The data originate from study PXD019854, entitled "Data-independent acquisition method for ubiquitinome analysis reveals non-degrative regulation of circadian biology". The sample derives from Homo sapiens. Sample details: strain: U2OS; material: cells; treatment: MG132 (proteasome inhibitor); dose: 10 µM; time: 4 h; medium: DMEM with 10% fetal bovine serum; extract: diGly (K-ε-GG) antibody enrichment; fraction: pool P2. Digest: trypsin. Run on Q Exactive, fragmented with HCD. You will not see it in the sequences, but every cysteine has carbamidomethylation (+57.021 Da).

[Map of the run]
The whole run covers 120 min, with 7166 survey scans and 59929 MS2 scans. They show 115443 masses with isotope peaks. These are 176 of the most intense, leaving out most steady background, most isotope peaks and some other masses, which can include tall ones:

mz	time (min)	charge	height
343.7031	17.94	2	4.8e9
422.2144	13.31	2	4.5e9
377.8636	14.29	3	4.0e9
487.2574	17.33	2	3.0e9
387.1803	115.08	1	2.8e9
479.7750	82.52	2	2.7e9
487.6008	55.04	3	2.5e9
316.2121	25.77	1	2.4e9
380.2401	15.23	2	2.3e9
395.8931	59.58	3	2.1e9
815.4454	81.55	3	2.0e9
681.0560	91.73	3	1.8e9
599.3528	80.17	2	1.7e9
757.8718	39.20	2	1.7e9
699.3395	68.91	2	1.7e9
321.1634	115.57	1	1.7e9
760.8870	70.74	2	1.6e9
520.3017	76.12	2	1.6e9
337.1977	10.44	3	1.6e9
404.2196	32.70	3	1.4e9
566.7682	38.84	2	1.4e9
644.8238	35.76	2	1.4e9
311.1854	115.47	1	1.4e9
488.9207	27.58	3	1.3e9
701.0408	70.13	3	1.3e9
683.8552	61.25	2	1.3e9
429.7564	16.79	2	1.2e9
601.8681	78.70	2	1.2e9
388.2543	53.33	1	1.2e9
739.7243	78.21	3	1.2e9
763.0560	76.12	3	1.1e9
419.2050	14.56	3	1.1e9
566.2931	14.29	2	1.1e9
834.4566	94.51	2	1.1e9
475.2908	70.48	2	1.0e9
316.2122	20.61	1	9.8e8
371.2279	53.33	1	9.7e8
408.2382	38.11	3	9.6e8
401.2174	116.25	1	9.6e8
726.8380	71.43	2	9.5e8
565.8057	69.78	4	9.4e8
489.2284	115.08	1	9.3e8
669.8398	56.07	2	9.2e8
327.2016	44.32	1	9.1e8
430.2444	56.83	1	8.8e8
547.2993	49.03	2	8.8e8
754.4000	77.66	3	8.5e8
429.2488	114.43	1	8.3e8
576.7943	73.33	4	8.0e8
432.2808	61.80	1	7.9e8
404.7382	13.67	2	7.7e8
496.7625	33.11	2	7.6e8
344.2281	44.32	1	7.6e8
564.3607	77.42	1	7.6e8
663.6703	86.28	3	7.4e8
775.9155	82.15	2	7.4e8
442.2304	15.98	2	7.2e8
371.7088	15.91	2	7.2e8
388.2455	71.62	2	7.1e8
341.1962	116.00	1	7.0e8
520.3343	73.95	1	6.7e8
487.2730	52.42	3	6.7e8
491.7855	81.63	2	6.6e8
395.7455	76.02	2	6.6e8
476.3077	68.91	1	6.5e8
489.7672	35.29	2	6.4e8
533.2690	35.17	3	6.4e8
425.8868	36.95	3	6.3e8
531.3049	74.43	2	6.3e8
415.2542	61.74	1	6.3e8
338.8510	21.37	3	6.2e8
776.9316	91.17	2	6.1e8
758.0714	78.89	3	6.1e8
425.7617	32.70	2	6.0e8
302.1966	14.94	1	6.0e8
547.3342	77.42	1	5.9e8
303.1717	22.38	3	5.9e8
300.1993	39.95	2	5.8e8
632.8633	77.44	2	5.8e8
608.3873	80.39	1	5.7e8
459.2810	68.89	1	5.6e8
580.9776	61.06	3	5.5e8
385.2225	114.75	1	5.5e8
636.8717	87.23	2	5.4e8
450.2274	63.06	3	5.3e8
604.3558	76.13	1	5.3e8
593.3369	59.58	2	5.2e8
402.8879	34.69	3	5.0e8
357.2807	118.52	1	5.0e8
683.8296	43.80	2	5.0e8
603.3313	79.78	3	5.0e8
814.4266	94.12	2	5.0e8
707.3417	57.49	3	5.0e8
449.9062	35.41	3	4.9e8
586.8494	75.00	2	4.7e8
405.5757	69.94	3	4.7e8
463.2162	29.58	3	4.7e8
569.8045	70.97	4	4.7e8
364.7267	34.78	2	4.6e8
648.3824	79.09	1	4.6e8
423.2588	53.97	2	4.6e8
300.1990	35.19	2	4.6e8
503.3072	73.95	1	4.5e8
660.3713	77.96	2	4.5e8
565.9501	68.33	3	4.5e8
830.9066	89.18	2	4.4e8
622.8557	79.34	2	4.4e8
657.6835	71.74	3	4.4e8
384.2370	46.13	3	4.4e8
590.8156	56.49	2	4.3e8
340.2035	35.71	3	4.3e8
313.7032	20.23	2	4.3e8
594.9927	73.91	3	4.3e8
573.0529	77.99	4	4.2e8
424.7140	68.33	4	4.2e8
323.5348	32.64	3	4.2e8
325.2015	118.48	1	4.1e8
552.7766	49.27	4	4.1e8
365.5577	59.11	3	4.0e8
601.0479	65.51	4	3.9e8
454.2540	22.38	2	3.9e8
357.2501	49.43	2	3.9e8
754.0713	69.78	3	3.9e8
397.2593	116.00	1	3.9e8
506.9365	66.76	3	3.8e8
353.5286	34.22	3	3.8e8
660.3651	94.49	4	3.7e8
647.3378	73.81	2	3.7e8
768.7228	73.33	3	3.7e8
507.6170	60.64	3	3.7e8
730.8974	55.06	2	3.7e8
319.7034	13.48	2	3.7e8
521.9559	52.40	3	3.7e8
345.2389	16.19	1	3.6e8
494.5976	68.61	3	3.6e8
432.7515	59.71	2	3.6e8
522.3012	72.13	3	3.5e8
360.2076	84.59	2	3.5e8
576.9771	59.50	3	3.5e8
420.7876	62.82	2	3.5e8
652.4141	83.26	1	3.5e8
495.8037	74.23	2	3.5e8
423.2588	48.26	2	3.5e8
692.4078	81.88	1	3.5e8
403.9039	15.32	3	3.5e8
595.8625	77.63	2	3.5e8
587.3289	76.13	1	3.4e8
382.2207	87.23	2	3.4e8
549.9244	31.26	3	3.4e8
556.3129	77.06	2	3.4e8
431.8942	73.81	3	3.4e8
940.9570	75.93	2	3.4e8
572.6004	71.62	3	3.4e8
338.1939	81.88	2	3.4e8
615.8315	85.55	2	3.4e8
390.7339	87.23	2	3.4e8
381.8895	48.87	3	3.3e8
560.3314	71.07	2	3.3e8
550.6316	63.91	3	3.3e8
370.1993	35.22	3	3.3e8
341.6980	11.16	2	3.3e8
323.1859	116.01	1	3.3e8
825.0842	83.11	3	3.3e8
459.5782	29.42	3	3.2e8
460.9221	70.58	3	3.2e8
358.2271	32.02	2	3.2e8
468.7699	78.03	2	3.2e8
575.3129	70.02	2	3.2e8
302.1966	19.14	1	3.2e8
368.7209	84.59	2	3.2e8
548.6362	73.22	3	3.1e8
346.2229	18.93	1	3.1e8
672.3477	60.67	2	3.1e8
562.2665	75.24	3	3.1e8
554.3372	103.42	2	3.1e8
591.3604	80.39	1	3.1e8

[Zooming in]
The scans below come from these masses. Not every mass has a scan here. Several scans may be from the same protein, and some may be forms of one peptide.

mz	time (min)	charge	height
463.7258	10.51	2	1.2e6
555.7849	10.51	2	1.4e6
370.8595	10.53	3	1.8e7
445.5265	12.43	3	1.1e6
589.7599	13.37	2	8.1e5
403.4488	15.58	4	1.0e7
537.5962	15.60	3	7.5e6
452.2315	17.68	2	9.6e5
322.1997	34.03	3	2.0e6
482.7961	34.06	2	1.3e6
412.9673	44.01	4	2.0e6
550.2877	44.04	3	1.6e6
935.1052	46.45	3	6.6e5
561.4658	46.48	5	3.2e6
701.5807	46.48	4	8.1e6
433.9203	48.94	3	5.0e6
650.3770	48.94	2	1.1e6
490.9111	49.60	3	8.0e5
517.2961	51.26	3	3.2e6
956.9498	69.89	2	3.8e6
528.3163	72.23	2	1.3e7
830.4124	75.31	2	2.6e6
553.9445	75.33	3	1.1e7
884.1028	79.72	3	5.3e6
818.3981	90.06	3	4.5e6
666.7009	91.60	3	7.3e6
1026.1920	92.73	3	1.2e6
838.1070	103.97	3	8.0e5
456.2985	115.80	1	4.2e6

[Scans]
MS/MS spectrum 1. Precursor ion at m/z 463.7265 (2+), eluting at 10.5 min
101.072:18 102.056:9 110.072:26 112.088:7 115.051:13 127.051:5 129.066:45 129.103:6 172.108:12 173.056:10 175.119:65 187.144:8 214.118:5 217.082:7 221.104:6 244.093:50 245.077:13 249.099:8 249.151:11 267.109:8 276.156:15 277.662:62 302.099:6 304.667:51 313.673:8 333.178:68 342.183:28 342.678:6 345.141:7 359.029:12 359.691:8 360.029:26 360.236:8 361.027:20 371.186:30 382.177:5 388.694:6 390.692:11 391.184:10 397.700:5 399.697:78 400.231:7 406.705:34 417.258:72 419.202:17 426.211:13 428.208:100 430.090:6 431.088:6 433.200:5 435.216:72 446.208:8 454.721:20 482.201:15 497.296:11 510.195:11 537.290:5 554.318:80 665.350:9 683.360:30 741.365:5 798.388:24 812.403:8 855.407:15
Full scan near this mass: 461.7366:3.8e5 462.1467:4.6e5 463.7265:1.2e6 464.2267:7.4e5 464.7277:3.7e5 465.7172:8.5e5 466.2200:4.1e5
Assigned peaks: 175.12: y1; 417.26: y2; 554.32: y3; 683.36: y4; 342.18: y4++; 798.39: y5; 399.70: y5++; 855.41: y6; 428.21: y6++; 129.07: b2; 244.09: b3; 510.20: b5; 400.23: y2-NH3; 537.29: y3-NH3; 665.35: y4-H2O; 333.18: y4-H2O++; 390.69: y5-H2O++; 391.18: y5-NH3++; 419.20: y6-H2O++; 101.07: a2; 482.20: a5; 454.72: parent-H2O++; 173.06: internal-GD; 217.08: internal-DE-CO; 245.08: internal-DE; 249.10: internal-EH-H2O; 267.11: internal-EH; 302.10: internal-GDE; 102.06: imm E; 110.07: imm H; 112.09: imm R-NH3
Candidates, best first:
- AGDEHK(gg)R, probability 0.99

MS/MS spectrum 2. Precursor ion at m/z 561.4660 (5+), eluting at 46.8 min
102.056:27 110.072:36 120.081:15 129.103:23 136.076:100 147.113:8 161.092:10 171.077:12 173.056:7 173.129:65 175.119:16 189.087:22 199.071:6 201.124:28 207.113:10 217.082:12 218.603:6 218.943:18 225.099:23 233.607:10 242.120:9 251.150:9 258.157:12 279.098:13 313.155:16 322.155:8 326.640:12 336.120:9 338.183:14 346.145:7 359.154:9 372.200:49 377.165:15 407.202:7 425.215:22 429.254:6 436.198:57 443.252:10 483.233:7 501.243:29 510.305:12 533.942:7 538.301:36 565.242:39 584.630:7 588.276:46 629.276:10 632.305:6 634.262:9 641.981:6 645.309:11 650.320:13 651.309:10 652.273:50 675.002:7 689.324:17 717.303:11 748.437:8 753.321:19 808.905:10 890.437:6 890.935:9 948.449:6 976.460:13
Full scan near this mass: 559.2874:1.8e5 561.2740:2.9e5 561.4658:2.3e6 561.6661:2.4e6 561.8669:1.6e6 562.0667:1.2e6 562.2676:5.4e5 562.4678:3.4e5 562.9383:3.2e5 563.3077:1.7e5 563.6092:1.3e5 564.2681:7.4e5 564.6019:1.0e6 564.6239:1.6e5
Assigned peaks: 175.12: y1; 322.16: y2; 436.20: y3; 218.60: y3++; 565.24: y4; 652.27: y5; 326.64: y5++; 753.32: y6; 377.17: y6++; 201.12: b2; 425.22: b4; 538.30: b5; 748.44: b7; 443.25: b8++; 808.91: b14++; 890.44: b15++; 632.31: b16+++; 976.46: b17++; 651.31: b17+++; 258.16: y2-CH4SO; 372.20: y3-CH4SO; 501.24: y4-CH4SO; 588.28: y5-CH4SO; 634.26: y5-H2O; 689.32: y6-CH4SO; 407.20: b4-H2O; 173.13: a2; 510.31: a5; 161.09: internal-TS-CO; 171.08: internal-TS-H2O; 173.06: internal-DG; 189.09: internal-TS; 199.07: internal-SE-H2O; 217.08: internal-SE; 225.10: internal-SH; 251.15: internal-HL; 279.10: internal-YD; 336.12: internal-YDG; 338.18: internal-LSH; 102.06: imm E; 110.07: imm H; 136.08: imm Y; 890.94: b15++ M+1
Candidates, best first:
- SLSHLPLHSSK(gg)EDAYDGVTSENM(ox)R, probability 0.99

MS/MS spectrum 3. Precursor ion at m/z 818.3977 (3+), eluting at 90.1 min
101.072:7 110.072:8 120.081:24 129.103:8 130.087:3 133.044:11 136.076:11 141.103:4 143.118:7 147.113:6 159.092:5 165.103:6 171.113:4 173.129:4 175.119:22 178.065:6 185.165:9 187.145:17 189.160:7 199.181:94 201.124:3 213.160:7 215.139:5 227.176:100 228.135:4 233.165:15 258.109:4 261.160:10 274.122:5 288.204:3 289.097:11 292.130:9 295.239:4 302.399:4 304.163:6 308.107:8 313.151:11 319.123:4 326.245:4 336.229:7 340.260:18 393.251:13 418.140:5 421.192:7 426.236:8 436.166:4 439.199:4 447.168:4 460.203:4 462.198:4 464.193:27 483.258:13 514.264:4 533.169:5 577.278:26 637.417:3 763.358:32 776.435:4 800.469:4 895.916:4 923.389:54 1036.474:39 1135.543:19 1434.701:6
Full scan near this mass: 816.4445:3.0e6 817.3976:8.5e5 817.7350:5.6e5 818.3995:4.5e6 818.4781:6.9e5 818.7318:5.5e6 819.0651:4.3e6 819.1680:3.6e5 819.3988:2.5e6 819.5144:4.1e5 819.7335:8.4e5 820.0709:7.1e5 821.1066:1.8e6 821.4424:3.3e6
Assigned peaks: 175.12: y1; 304.16: y2; 464.19: y3; 577.28: y4; 763.36: y5; 923.39: y6; 462.20: y6++; 1036.47: y7; 1135.54: y8; 1434.70: y10; 227.18: b2; 340.26: b3; 447.17: y3-NH3; 199.18: a2; 185.17: internal-VI-CO; 213.16: internal-VI; 233.17: internal-LF-CO; 258.11: internal-QE; 261.16: internal-LF; 274.12: internal-IC; 289.10: internal-CQ; 308.11: internal-FC; 418.14: internal-CQE; 421.19: internal-LFC; 436.17: internal-FCQ; 460.20: internal-ICW; 514.26: internal-DGK(gg)V; 533.17: internal-CQED; 101.07: imm Q; 120.08: imm F; 133.04: imm C(cam); 159.09: imm W
Candidates, best first:
- LLLFCQEDGK(gg)VICWLCER, probability 0.99

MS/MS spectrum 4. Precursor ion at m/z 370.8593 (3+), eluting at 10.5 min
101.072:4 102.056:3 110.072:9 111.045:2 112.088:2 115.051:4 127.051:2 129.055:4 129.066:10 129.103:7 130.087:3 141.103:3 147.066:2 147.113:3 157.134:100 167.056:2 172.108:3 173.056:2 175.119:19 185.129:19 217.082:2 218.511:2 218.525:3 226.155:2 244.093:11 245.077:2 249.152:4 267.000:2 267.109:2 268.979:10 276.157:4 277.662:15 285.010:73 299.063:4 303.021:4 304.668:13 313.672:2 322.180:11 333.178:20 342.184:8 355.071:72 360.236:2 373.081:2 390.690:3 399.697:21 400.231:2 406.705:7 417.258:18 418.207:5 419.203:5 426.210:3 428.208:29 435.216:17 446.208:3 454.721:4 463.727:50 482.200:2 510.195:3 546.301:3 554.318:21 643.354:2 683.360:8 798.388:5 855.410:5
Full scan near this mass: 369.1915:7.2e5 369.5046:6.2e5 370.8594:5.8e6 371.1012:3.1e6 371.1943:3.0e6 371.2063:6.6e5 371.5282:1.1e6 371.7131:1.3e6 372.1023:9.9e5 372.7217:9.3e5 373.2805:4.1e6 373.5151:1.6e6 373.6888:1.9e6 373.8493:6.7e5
Against scan 1, this peptide measures about 184.12 Da heavier. The two peak together, so the shorter may have broken off the longer in the ion source. Recurring here: that scan's y1, y2, y3, y4, y4++, y5, y5++ and y6.
Assigned peaks: 175.12: y1; 417.26: y2; 554.32: y3; 277.66: y3++; 683.36: y4; 342.18: y4++; 798.39: y5; 399.70: y5++; 855.41: y6; 463.73: y7++; 185.13: b2; 400.23: y2-NH3; 333.18: y4-H2O++; 390.69: y5-H2O++; 419.20: y6-H2O++; 454.72: y7-H2O++; 157.13: a2; 101.07: internal-AG-CO; 129.07: internal-AG; 173.06: internal-GD; 217.08: internal-DE-CO; 244.09: internal-AGD; 245.08: internal-DE; 267.11: internal-EH; 102.06: imm E; 110.07: imm H; 112.09: imm R-NH3
Candidates, best first:
- AIAGDEHK(gg)R, probability 0.99

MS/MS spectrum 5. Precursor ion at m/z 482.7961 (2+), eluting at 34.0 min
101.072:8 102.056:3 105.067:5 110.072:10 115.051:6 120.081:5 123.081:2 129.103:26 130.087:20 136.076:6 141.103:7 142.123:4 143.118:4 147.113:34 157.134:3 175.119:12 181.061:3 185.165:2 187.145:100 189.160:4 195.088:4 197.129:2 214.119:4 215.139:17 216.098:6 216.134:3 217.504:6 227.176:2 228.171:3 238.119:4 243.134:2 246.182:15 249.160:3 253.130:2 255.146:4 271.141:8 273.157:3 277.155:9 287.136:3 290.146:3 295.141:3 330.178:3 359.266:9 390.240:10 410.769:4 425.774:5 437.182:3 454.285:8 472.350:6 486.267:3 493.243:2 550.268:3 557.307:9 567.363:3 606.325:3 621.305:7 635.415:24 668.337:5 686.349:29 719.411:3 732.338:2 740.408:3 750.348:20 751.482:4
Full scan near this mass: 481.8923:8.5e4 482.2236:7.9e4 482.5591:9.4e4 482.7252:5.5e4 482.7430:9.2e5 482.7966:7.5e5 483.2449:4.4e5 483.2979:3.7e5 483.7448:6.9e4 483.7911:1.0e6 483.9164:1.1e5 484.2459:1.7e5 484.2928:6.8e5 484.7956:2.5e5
Assigned peaks: 147.11: y1; 246.18: y2; 359.27: y3; 472.35: y4; 635.42: y5; 330.18: b2; 493.24: b3; 606.33: b4; 719.41: b5; 129.10: y1-H2O; 130.09: y1-NH3; 228.17: y2-H2O; 390.24: internal-YLL; 136.08: imm Y
Candidates, best first:
- SK(gg)YLLVK, probability 0.85
- another sequence or form, probability 0.15
Likely co-fragmented peptide: TIEALM(ox)DR, charge 2, m/z 482.74; its peaks: 175.12: y1; 215.14: b2; 290.15: y2; 437.18: y3; 550.27: y4; 621.31: y5; 750.35: y6

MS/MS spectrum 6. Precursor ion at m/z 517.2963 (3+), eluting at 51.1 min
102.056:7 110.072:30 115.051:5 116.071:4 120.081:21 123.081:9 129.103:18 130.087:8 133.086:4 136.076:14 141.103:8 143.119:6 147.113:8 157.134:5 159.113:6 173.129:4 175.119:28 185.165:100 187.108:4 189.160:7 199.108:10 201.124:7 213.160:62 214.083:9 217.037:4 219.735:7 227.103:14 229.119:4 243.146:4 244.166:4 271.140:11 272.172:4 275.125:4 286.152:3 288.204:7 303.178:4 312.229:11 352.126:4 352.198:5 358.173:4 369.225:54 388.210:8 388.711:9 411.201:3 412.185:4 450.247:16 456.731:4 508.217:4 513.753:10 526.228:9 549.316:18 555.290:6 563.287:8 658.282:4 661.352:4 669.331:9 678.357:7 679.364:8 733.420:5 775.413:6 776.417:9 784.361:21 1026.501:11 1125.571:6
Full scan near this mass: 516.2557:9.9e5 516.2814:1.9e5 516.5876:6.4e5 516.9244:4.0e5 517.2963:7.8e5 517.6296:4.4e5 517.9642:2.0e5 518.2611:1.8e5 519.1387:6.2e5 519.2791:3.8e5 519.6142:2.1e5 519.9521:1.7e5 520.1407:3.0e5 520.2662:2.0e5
Assigned peaks: 175.12: y1; 272.17: y2; 369.23: y3; 555.29: y5; 669.33: y6; 784.36: y7; 1026.50: y8; 513.75: y8++; 1125.57: y9; 563.29: y9++; 213.16: b2; 312.23: b3; 352.20: y3-NH3; 185.17: a2; 199.11: internal-EP-CO; 227.10: internal-EP; 358.17: internal-K(gg)D; 102.06: imm E
Candidates, best first:
- LVVLVK(gg)DNGEPPR, probability 0.99

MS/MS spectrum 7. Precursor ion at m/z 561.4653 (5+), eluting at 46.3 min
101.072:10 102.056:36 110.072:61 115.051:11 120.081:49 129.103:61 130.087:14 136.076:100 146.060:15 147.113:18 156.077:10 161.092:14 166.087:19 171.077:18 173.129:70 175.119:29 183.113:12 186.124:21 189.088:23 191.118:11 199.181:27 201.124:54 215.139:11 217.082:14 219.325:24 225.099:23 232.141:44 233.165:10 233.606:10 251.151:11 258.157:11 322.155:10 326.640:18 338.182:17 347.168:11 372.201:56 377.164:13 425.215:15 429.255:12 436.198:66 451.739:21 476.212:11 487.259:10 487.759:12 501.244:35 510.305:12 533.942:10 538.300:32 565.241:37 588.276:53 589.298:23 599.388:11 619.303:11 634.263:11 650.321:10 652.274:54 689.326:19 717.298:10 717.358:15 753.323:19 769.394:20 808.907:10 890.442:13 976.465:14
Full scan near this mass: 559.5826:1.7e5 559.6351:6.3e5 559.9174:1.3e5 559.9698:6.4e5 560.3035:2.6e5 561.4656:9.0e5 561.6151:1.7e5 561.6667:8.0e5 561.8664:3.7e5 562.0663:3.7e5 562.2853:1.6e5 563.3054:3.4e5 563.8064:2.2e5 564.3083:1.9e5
Same precursor as scan 2. The peaks in common include scan 2's y1, y2, y3, y4, y5, y5++, y6 and y6++.
Assigned peaks: 175.12: y1; 322.16: y2; 436.20: y3; 565.24: y4; 652.27: y5; 326.64: y5++; 753.32: y6; 377.16: y6++; 201.12: b2; 425.22: b4; 538.30: b5; 808.91: b14++; 890.44: b15++; 976.47: b17++; 258.16: y2-CH4SO; 372.20: y3-CH4SO; 501.24: y4-CH4SO; 588.28: y5-CH4SO; 634.26: y5-H2O; 689.33: y6-CH4SO; 183.11: b2-H2O; 173.13: a2; 510.31: a5; 161.09: internal-TS-CO; 171.08: internal-TS-H2O; 189.09: internal-TS; 217.08: internal-SE; 225.10: internal-SH; 251.15: internal-HL; 338.18: internal-LSH; 102.06: imm E; 110.07: imm H; 136.08: imm Y
Candidates, best first:
- SLSHLPLHSSK(gg)EDAYDGVTSENM(ox)R, probability 0.99

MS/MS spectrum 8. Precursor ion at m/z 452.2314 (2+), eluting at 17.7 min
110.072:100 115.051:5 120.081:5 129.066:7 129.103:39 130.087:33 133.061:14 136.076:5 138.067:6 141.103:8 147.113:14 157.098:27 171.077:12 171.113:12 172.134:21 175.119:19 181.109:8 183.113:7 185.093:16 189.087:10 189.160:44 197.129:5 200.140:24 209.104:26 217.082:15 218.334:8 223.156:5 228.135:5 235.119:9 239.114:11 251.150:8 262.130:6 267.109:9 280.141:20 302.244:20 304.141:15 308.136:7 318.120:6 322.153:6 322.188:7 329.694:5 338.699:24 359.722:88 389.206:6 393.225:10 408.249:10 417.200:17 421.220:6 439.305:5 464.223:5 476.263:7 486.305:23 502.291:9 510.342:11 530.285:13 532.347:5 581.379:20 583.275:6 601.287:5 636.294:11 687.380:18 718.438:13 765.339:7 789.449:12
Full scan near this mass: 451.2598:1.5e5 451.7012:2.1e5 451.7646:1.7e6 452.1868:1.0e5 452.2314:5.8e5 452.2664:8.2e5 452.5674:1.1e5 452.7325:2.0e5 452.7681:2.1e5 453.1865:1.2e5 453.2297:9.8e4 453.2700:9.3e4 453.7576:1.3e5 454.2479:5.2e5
Assigned peaks: 175.12: y1; 486.31: y4; 687.38: y6; 217.08: b2; 189.09: a2
Candidates, best first:
- TDSNPTLR, probability 0.85
- another sequence or form, probability 0.15

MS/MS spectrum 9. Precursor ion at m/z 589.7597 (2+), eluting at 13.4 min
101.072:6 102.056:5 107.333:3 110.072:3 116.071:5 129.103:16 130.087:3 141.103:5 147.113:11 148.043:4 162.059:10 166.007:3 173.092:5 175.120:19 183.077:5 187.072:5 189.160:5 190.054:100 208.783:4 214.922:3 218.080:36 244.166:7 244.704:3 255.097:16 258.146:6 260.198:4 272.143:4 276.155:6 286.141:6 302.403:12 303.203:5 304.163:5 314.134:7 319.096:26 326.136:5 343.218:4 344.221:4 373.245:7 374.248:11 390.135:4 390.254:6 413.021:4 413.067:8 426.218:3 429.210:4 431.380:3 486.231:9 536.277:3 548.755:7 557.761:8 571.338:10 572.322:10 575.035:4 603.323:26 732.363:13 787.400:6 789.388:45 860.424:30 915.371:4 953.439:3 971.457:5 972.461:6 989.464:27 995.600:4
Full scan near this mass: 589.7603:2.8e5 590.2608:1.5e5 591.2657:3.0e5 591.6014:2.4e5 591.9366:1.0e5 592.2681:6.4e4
Assigned peaks: 175.12: y1; 304.16: y2; 603.32: y4; 732.36: y5; 789.39: y6; 860.42: y7; 989.46: y8; 190.05: b1; 319.10: b2; 390.14: b3; 971.46: y8-H2O; 486.23: y8-H2O++; 255.10: b2-CH4SO; 326.14: b3-CH4SO; 162.06: a1; 557.76: parent-CH4SO++; 187.07: internal-GE; 429.21: internal-EGK(gg); 102.06: imm E; 972.46: y8-H2O M+1
Candidates, best first:
- (ac)-M(ox)EAGEGK(gg)ER, probability 0.99

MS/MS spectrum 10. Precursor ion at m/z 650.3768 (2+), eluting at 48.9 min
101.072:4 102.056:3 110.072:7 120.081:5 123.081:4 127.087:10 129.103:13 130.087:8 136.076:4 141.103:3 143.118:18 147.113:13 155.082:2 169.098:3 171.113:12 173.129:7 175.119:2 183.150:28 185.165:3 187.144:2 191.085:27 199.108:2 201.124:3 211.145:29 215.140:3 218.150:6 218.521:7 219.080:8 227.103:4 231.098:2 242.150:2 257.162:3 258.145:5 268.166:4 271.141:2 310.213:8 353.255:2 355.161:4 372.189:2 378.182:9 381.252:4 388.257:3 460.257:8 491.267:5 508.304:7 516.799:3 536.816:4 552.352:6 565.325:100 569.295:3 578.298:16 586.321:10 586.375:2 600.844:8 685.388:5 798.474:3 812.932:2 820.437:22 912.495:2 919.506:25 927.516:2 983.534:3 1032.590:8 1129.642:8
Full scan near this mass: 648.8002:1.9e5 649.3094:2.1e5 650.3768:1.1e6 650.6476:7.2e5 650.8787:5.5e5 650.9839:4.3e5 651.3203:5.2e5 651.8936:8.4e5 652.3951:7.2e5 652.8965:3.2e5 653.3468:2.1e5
Assigned peaks: 147.11: y1; 218.15: y2; 378.18: y3; 491.27: y4; 578.30: y5; 820.44: y6; 919.51: y7; 460.26: y7++; 1032.59: y8; 516.80: y8++; 1129.64: y9; 565.33: y9++; 600.84: y10++; 171.11: b2; 268.17: b3; 381.25: b4; 129.10: y1-H2O; 130.09: y1-NH3; 201.12: y2-NH3; 143.12: a2; 353.26: a4; 141.10: internal-AP-CO; 169.10: internal-AP; 183.15: internal-PL-CO; 211.15: internal-PL; 310.21: internal-PLV; 552.35: internal-PLVK(gg)
Candidates, best first:
- VAPLVK(gg)SLCAK, probability 0.99

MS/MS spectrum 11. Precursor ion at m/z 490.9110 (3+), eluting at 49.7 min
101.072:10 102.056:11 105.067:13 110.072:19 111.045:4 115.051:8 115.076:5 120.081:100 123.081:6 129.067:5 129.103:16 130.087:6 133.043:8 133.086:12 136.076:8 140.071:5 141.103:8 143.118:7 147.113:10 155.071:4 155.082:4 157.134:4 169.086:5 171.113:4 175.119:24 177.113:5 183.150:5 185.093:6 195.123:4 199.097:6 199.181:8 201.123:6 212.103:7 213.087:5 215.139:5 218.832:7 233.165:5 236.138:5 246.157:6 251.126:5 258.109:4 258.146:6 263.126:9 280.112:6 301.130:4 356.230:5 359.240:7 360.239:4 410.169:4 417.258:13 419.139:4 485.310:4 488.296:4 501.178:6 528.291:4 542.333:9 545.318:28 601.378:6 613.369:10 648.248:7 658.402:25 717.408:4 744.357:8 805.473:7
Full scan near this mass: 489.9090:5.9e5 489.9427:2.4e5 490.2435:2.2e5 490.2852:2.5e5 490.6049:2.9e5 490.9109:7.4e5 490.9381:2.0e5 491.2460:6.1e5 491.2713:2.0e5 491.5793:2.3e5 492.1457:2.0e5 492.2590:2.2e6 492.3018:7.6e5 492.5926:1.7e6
Assigned peaks: 175.12: y1; 417.26: y2; 545.32: y3; 658.40: y4; 805.47: y5; 528.29: y3-NH3; 212.10: b2-H2O; 213.09: b2-NH3; 501.18: b4-H2O; 648.25: b5-H2O; 101.07: a1; 102.06: imm E; 120.08: imm F; 133.04: imm C(cam)
Candidates, best first:
- QTECFFLQK(gg)R, probability 0.99

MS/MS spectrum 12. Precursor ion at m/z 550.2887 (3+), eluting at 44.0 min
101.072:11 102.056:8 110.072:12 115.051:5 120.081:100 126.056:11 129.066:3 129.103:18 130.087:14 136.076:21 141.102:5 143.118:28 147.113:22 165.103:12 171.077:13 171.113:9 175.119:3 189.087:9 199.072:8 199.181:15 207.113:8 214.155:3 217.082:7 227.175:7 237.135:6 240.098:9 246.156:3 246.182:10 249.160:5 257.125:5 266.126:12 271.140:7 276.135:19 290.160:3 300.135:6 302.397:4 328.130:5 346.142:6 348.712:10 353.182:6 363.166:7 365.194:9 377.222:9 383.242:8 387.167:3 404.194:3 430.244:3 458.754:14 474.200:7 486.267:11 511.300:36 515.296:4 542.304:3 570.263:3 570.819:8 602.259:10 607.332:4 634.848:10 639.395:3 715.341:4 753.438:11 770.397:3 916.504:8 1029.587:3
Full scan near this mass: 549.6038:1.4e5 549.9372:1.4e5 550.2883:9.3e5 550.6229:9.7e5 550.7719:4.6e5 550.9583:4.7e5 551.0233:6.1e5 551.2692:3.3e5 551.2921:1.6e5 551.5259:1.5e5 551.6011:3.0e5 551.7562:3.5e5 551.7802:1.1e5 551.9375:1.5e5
Assigned peaks: 147.11: y1; 246.18: y2; 383.24: y3; 511.30: y5; 753.44: y6; 377.22: y6++; 916.50: y7; 458.75: y7++; 1029.59: y8; 515.30: y8++; 217.08: b2; 129.10: y1-H2O; 130.09: y1-NH3; 634.85: y10-NH3++; 199.07: b2-H2O; 346.14: b3-H2O; 474.20: b4-H2O; 602.26: b5-H2O; 715.34: b6-H2O; 102.06: a1; 189.09: a2; 129.07: internal-GA; 237.14: internal-HV; 257.13: internal-QQ; 266.13: internal-GAH; 276.14: internal-FQ; 363.17: internal-SFQ; 365.19: internal-GAHV; 404.19: internal-FQQ; 101.07: imm Q; 110.07: imm H; 120.08: imm F; 136.08: imm Y
Candidates, best first:
- ESFQQLYK(gg)GAHVK, probability 0.99

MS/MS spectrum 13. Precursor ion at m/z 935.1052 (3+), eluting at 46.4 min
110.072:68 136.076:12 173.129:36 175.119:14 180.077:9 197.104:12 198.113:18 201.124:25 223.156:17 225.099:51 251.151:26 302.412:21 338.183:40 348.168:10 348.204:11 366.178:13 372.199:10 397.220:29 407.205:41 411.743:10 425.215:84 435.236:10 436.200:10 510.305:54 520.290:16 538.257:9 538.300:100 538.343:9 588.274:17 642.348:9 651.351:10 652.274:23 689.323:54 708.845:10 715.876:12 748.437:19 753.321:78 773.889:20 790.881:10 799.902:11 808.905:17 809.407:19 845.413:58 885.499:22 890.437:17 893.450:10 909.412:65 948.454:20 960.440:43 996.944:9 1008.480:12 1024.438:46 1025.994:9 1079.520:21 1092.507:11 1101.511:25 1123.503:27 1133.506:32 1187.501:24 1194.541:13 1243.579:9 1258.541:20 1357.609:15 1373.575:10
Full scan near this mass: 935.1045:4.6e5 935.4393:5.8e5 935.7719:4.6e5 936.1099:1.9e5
The same neutral mass as scan 2, in a different charge state and at about the same time. The peaks in common include scan 2's b5, b7, b14++, b15++, y1, y3, y5 and y6.
Assigned peaks: 175.12: y1; 436.20: y3; 652.27: y5; 753.32: y6; 909.41: y8; 1024.44: y9; 1187.50: y10; 1258.54: y11; 1373.58: y12; 1133.51: y19++; 201.12: b2; 425.22: b4; 538.30: b5; 748.44: b7; 885.50: b8; 651.35: b11++; 715.88: b12++; 808.91: b14++; 890.44: b15++; 1025.99: b18++; 372.20: y3-CH4SO; 588.27: y5-CH4SO; 689.32: y6-CH4SO; 845.41: y8-CH4SO; 960.44: y9-CH4SO; 1123.50: y10-CH4SO; 1194.54: y11-CH4SO; 1101.51: y19-CH4SO++; 407.21: b4-H2O; 520.29: b5-H2O; 642.35: b11-H2O++; 799.90: b14-H2O++; 173.13: a2; 397.22: a4; 510.31: a5; 197.10: internal-SH-CO; 223.16: internal-HL-CO; 225.10: internal-SH; 251.15: internal-HL; 338.18: internal-LSH; 348.20: internal-HLP; 435.24: internal-SHLP; 110.07: imm H; 136.08: imm Y; 809.41: b14++ M+1
Candidates, best first:
- SLSHLPLHSSK(gg)EDAYDGVTSENM(ox)R, probability 0.99

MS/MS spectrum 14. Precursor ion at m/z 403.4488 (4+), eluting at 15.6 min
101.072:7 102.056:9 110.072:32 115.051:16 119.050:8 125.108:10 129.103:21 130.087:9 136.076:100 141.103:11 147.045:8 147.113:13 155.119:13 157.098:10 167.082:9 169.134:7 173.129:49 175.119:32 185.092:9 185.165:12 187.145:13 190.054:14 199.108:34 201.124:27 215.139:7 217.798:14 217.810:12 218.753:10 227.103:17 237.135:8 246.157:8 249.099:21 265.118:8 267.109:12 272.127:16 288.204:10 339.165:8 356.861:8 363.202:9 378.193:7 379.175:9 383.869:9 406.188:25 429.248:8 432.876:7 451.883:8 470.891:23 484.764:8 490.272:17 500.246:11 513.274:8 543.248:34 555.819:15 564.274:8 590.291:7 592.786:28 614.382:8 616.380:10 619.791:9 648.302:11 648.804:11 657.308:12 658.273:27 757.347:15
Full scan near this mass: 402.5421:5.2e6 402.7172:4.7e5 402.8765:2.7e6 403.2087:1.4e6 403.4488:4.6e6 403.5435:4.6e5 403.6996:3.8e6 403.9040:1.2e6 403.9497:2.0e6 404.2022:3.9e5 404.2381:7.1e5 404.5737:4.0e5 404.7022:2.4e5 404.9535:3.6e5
Assigned peaks: 175.12: y1; 246.16: y2; 406.19: y3; 543.25: y4; 272.13: y4++; 658.27: y5; 757.35: y6; 379.18: y6++; 500.25: y7++; 564.27: y8++; 592.79: y9++; 657.31: y10++; 470.89: y11+++; 201.12: b2; 648.30: y10-H2O++; 173.13: a2; 101.07: imm Q; 102.06: imm E; 110.07: imm H; 648.80: y10-H2O++ M+1
Candidates, best first:
- LSPEGQK(gg)VDHCAR, probability 0.99

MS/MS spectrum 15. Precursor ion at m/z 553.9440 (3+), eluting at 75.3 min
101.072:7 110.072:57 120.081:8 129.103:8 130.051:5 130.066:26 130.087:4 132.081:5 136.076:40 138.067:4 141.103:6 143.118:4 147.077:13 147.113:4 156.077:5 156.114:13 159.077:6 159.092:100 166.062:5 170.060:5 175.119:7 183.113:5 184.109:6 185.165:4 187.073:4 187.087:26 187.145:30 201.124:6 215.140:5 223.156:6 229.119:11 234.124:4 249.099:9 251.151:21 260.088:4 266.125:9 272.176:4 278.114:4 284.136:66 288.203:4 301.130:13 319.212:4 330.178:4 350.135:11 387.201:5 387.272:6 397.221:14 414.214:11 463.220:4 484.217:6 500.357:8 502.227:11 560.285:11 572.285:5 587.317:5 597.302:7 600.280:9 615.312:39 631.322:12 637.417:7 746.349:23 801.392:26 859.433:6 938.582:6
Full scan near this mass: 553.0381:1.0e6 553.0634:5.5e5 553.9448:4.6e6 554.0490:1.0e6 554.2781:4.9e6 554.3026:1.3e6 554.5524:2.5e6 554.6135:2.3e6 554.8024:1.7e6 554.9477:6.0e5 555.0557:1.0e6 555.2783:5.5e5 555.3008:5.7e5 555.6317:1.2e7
Assigned peaks: 147.08: y1; 284.14: y2; 397.22: y3; 560.29: y4; 631.32: y5; 746.35: y6; 859.43: y7; 330.18: b2; 387.20: b3; 502.23: b4; 615.31: b5; 801.39: b6; 130.05: y1-NH3; 266.13: y2-H2O; 484.22: b4-H2O; 597.30: b5-H2O; 587.32: a5; 159.08: internal-DA-CO; 187.07: internal-DA; 201.12: internal-DI-CO; 223.16: internal-LH-CO; 229.12: internal-DI; 251.15: internal-LH; 260.09: internal-SGD; 350.14: internal-DAY; 414.21: internal-YLH; 463.22: internal-LDAY; 101.07: imm Q; 110.07: imm H; 136.08: imm Y; 159.09: imm W
Candidates, best first:
- K(gg)SGDIWLDAYLHQ, probability 0.99

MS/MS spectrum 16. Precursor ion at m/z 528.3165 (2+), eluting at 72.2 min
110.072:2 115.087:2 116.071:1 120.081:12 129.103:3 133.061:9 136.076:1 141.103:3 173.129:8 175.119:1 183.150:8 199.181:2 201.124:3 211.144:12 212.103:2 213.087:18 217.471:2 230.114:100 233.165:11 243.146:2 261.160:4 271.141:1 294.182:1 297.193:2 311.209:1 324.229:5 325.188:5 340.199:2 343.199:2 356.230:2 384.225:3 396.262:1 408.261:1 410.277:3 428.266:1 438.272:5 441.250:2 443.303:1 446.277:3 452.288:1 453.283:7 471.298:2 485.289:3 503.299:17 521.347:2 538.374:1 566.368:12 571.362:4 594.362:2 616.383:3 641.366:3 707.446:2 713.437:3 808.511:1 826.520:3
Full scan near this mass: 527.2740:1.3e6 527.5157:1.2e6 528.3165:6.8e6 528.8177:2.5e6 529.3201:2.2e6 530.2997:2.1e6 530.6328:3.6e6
Assigned peaks: 133.06: y1; 230.11: y2; 343.20: y3; 261.16: b2; 503.30: b3; 713.44: b5; 826.52: b6; 212.10: y2-H2O; 213.09: y2-NH3; 325.19: y3-H2O; 438.27: y4-H2O; 485.29: b3-H2O; 808.51: b6-H2O; 453.28: b7-H2O++; 233.17: a2; 183.15: internal-PI-CO; 211.14: internal-PI; 324.23: internal-PII; 340.20: internal-K(gg)P; 356.23: internal-LK(gg); 566.37: internal-LK(gg)PI; 120.08: imm F
Candidates, best first:
- FLK(gg)PIIPN, probability 0.99

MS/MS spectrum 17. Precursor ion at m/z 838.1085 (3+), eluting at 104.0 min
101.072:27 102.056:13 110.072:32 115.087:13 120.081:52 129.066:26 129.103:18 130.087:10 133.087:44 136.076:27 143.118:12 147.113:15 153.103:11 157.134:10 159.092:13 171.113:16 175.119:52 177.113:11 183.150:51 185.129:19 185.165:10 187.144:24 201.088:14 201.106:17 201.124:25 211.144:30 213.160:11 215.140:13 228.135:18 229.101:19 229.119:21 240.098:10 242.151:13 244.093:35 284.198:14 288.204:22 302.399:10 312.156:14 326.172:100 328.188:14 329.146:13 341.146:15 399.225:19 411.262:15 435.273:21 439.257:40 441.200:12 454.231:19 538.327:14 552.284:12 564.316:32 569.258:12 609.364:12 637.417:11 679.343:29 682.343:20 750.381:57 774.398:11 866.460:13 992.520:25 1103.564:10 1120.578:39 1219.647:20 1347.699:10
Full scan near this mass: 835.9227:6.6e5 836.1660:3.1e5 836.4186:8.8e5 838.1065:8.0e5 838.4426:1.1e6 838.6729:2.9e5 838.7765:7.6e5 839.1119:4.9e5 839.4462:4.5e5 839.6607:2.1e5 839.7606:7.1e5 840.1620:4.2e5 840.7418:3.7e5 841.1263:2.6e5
Assigned peaks: 175.12: y1; 288.20: y2; 435.27: y3; 564.32: y4; 679.34: y5; 750.38: y6; 992.52: y7; 1120.58: y8; 1219.65: y9; 1347.70: y10; 774.40: y12++; 866.46: y14++; 129.07: b2; 244.09: b3; 341.15: b4; 454.23: b5; 569.26: b6; 682.34: b7; 552.28: y8-NH3++; 101.07: a2; 143.12: internal-VA-CO; 157.13: internal-AL-CO; 171.11: internal-VA; 183.15: internal-PL-CO; 185.13: internal-AL; 185.17: internal-LV-CO; 201.09: internal-AE; 201.12: internal-LD-CO; 211.14: internal-PL; 213.16: internal-LV; 228.14: internal-QV; 229.12: internal-LD; 284.20: internal-LVA; 326.17: internal-DPL; 328.19: internal-DLV; 329.15: internal-AEQ; 399.23: internal-DLVA; 439.26: internal-PLDL; 441.20: internal-DPLD; 538.33: internal-PLDLV; 609.36: internal-PLDLVA; 102.06: imm E; 120.08: imm F
Candidates, best first:
- AGDPLDLVALAEQVQK(gg)ADEFIR, probability 0.99

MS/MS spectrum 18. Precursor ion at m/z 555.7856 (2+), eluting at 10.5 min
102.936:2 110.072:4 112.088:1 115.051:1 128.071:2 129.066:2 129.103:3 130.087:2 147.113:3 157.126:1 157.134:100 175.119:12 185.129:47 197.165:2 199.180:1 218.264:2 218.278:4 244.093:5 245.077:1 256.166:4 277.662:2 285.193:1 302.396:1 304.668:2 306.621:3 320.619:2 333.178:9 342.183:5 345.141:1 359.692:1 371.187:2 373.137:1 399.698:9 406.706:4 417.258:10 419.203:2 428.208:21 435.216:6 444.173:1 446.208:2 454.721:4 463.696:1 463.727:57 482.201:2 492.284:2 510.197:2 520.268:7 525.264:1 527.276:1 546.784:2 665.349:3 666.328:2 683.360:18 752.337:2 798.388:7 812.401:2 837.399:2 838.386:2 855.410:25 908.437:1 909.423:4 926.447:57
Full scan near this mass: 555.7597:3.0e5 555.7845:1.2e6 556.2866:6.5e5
The same neutral mass as scan 4, in a different charge state and at about the same time. Shared peaks include scan 4's y1, y2, y4, y4++, y5, y5++, y6 and y7++.
Assigned peaks: 175.12: y1; 417.26: y2; 683.36: y4; 342.18: y4++; 798.39: y5; 399.70: y5++; 855.41: y6; 926.45: y7; 463.73: y7++; 520.27: y8++; 185.13: b2; 256.17: b3; 665.35: y4-H2O; 666.33: y4-NH3; 333.18: y4-H2O++; 837.40: y6-H2O; 838.39: y6-NH3; 419.20: y6-H2O++; 908.44: y7-H2O; 909.42: y7-NH3; 454.72: y7-H2O++; 157.13: a2; 546.78: parent-H2O++; 129.07: internal-AG; 244.09: internal-AGD; 245.08: internal-DE; 373.14: internal-AGDE; 110.07: imm H; 112.09: imm R-NH3
Candidates, best first:
- AIAGDEHK(gg)R, probability 0.99

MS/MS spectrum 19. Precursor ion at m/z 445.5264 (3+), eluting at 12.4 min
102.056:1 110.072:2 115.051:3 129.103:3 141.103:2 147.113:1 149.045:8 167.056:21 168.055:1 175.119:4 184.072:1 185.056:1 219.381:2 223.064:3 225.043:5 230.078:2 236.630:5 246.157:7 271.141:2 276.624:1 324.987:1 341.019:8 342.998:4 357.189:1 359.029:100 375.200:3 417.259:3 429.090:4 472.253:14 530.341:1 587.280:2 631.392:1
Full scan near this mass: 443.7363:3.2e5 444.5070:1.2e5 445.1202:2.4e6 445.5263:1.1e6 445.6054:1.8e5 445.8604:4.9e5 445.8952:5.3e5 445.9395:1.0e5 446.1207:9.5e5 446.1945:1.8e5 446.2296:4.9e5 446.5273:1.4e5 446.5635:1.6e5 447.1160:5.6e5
Assigned peaks: 175.12: y1; 246.16: y2; 375.20: y3; 472.25: y4; 236.63: y4++; 587.28: y5; 230.08: b2; 357.19: y3-H2O; 102.06: imm E
Candidates, best first:
- NDEK(gg)M(ox)DPEAR, probability 0.99

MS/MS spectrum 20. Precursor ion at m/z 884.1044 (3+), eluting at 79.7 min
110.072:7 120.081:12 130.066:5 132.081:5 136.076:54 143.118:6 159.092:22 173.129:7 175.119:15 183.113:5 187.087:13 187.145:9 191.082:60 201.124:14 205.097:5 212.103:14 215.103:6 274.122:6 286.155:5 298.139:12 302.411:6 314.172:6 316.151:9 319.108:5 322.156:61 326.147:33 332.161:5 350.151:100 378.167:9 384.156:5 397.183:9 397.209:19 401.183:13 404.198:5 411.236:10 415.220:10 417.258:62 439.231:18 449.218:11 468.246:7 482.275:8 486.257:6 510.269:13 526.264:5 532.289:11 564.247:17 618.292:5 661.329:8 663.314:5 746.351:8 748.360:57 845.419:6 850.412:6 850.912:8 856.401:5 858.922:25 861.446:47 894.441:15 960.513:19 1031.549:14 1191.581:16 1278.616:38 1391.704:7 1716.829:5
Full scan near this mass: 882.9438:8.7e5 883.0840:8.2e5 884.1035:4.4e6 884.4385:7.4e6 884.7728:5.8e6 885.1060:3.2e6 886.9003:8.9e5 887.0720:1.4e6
Assigned peaks: 175.12: y1; 417.26: y2; 532.29: y3; 661.33: y4; 748.36: y5; 861.45: y6; 960.51: y7; 1031.55: y8; 1191.58: y9; 1278.62: y10; 1391.70: y11; 1716.83: y14; 858.92: y14++; 894.44: y15++; 350.15: b2; 449.22: b3; 564.25: b4; 663.31: b5; 850.41: y14-NH3++; 746.35: b6-H2O; 845.42: b7-H2O; 322.16: a2; 173.13: internal-VT-CO; 183.11: internal-VT-H2O; 201.12: internal-VT; 212.10: internal-PN; 215.10: internal-VD; 286.16: internal-WV; 298.14: internal-DVT-H2O; 314.17: internal-VDV; 316.15: internal-DVT; 319.11: internal-SCA; 326.15: internal-PNN; 397.18: internal-APNN; 401.18: internal-WVD; 415.22: internal-VDVT; 439.23: internal-PNNI; 526.26: internal-PNNIS; 136.08: imm Y; 159.09: imm W; 850.91: y14-NH3++ M+1
Candidates, best first:
- YWVDVTVAPNNISCAVISEDK(gg)R, probability 0.99

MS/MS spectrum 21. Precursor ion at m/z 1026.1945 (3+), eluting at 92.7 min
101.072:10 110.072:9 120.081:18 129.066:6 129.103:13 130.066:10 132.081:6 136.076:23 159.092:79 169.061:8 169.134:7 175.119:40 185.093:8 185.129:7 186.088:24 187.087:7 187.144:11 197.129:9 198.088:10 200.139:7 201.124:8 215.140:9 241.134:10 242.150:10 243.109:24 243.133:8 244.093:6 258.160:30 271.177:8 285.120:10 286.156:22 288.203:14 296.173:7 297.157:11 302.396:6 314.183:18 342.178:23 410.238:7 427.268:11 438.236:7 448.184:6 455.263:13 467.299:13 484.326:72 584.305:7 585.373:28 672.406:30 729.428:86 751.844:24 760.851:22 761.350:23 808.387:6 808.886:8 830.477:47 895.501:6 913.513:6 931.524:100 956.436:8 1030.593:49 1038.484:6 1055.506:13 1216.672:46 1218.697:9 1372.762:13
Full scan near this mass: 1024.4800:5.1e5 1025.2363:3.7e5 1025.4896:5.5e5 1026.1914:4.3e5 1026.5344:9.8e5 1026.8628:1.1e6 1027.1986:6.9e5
Assigned peaks: 175.12: y1; 288.20: y2; 484.33: y4; 585.37: y5; 672.41: y6; 729.43: y7; 830.48: y8; 931.52: y9; 1030.59: y10; 1216.67: y11; 1372.76: y13; 186.09: b2; 243.11: b3; 342.18: b4; 455.26: b5; 584.31: b6; 956.44: b9; 1055.51: b10; 271.18: y2-NH3; 467.30: y4-NH3; 913.51: y9-H2O; 169.06: b2-NH3; 438.24: b5-NH3; 1038.48: b10-NH3; 314.18: a4; 427.27: a5; 129.07: internal-AG; 169.13: internal-PV-CO; 185.13: internal-LA; 187.14: internal-TL-CO; 197.13: internal-PV; 201.12: internal-VT; 215.14: internal-TL; 242.15: internal-LAG; 243.13: internal-IE; 244.09: internal-EN; 258.16: internal-VW-CO; 286.16: internal-VW; 101.07: imm Q; 136.08: imm Y; 159.09: imm W
Candidates, best first:
- GQGVIEENEVYSNTLAGVWVTTGSTPVLR, probability 0.99

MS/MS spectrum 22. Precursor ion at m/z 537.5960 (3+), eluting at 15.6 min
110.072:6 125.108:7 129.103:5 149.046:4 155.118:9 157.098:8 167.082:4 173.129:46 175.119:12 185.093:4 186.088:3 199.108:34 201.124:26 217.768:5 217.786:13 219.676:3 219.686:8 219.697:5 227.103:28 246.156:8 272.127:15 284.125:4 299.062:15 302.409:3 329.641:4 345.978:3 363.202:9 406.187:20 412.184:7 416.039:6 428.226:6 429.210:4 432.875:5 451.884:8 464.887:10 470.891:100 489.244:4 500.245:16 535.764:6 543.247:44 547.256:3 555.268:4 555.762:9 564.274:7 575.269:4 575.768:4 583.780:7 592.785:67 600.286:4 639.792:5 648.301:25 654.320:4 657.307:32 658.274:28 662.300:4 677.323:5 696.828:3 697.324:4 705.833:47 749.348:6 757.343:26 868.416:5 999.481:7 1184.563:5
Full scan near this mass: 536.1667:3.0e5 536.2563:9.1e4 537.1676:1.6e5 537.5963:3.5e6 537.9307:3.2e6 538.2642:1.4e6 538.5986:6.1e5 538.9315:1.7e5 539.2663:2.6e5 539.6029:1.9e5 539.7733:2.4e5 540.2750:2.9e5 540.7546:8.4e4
Same neutral mass as scan 14, at another charge and at about the same time. Recurring here: scan 14's y4++, y5, y6, y7++, y8++, y9++, y10++ and y11+++.
Assigned peaks: 175.12: y1; 246.16: y2; 406.19: y3; 543.25: y4; 272.13: y4++; 658.27: y5; 329.64: y5++; 757.34: y6; 999.48: y7; 500.25: y7++; 564.27: y8++; 1184.56: y9; 592.79: y9++; 657.31: y10++; 705.83: y11++; 470.89: y11+++; 749.35: y12++; 201.12: b2; 555.27: y8-H2O++; 555.76: y8-NH3++; 583.78: y9-H2O++; 648.30: y10-H2O++; 696.83: y11-H2O++; 697.32: y11-NH3++; 173.13: a2; 157.10: internal-SP-CO; 167.08: internal-SP-H2O; 185.09: internal-SP; 186.09: internal-GQ; 199.11: internal-PE-CO; 227.10: internal-PE; 284.13: internal-PEG; 412.18: internal-PEGQ; 428.23: internal-GQK(gg); 654.32: internal-PEGQK(gg); 110.07: imm H
Candidates, best first:
- LSPEGQK(gg)VDHCAR, probability 0.99

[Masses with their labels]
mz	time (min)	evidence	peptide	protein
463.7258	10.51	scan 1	AGDEHK(gg)R	PPP5C
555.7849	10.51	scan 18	AIAGDEHK(gg)R	PPP5C
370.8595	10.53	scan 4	AIAGDEHK(gg)R	PPP5C
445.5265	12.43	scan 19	NDEK(gg)M(ox)DPEAR	AQR
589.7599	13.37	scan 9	(ac)-M(ox)EAGEGK(gg)ER	PCDHB2
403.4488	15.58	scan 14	LSPEGQK(gg)VDHCAR	TRIM5
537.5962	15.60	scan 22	LSPEGQK(gg)VDHCAR	TRIM5
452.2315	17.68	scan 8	TDSNPTLR	FBXO11
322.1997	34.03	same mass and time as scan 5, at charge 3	SK(gg)YLLVK	AQR
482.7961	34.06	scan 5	SK(gg)YLLVK	AQR
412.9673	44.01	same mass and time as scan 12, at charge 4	ESFQQLYK(gg)GAHVK	FBXO11
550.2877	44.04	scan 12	ESFQQLYK(gg)GAHVK	FBXO11
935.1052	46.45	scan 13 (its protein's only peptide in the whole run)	SLSHLPLHSSK(gg)EDAYDGVTSENM(ox)R	TMEM106B (rests on one peptide)
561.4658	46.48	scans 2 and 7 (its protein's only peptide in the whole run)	SLSHLPLHSSK(gg)EDAYDGVTSENM(ox)R	TMEM106B (rests on one peptide)
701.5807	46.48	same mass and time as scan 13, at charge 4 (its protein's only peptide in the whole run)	SLSHLPLHSSK(gg)EDAYDGVTSENM(ox)R	TMEM106B (rests on one peptide)
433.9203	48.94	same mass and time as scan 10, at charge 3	VAPLVK(gg)SLCAK	FADS3
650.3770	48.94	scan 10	VAPLVK(gg)SLCAK	FADS3
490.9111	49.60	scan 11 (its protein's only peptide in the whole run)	QTECFFLQK(gg)R	MED28 (rests on one peptide)
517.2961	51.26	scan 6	LVVLVK(gg)DNGEPPR	PCDHB2 (or a close relative)
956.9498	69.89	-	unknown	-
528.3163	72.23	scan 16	FLK(gg)PIIPN	PCDHB2 (or a close relative)
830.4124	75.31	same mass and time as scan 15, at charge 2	K(gg)SGDIWLDAYLHQ	FADS3
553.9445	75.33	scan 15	K(gg)SGDIWLDAYLHQ	FADS3
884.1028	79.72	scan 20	YWVDVTVAPNNISCAVISEDK(gg)R	TRIM5
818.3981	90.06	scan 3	LLLFCQEDGK(gg)VICWLCER	TRIM5
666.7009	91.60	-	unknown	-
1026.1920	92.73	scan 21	GQGVIEENEVYSNTLAGVWVTTGSTPVLR	FBXO11
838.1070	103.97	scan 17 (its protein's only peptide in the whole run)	AGDPLDLVALAEQVQK(gg)ADEFIR	C1orf50 (rests on one peptide)
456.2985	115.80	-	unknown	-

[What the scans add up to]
- Scans 1, 4 and 18: 2 peptides of Serine/threonine-protein phosphatase 5 (PPP5C, P53041). These scans cover residues 151-159 of its 499 residues.
- Scans 3, 14, 20 and 22: 3 peptides of Tripartite motif-containing protein 5 (TRIM5, Q9C035). These scans cover residues 85-97, 102-119 and 297-318 of its 493 residues.
- Scans 5 and 19: 2 peptides of RNA helicase aquarius (AQR, O60306). These scans cover residues 203-212 and 1024-1030 of its 1485 residues.
- Scans 6, 9 and 16: 3 peptides of Protocadherin beta-2 (PCDHB2, Q9Y5E7). These scans cover residues 1-9, 642-654 and 768-775 of its 798 residues. 2 of the peptides could also come from a close relative.
- Scans 8, 12 and 21: 3 peptides of F-box only protein 11 (FBXO11, Q86XK2). These scans cover residues 234-246, 603-631 and 716-723 of its 927 residues.
- Scans 10 and 15: 2 peptides of Fatty acid desaturase 3 (FADS3, Q9Y5Q0). These scans cover residues 400-410 and 433-445 of its 445 residues.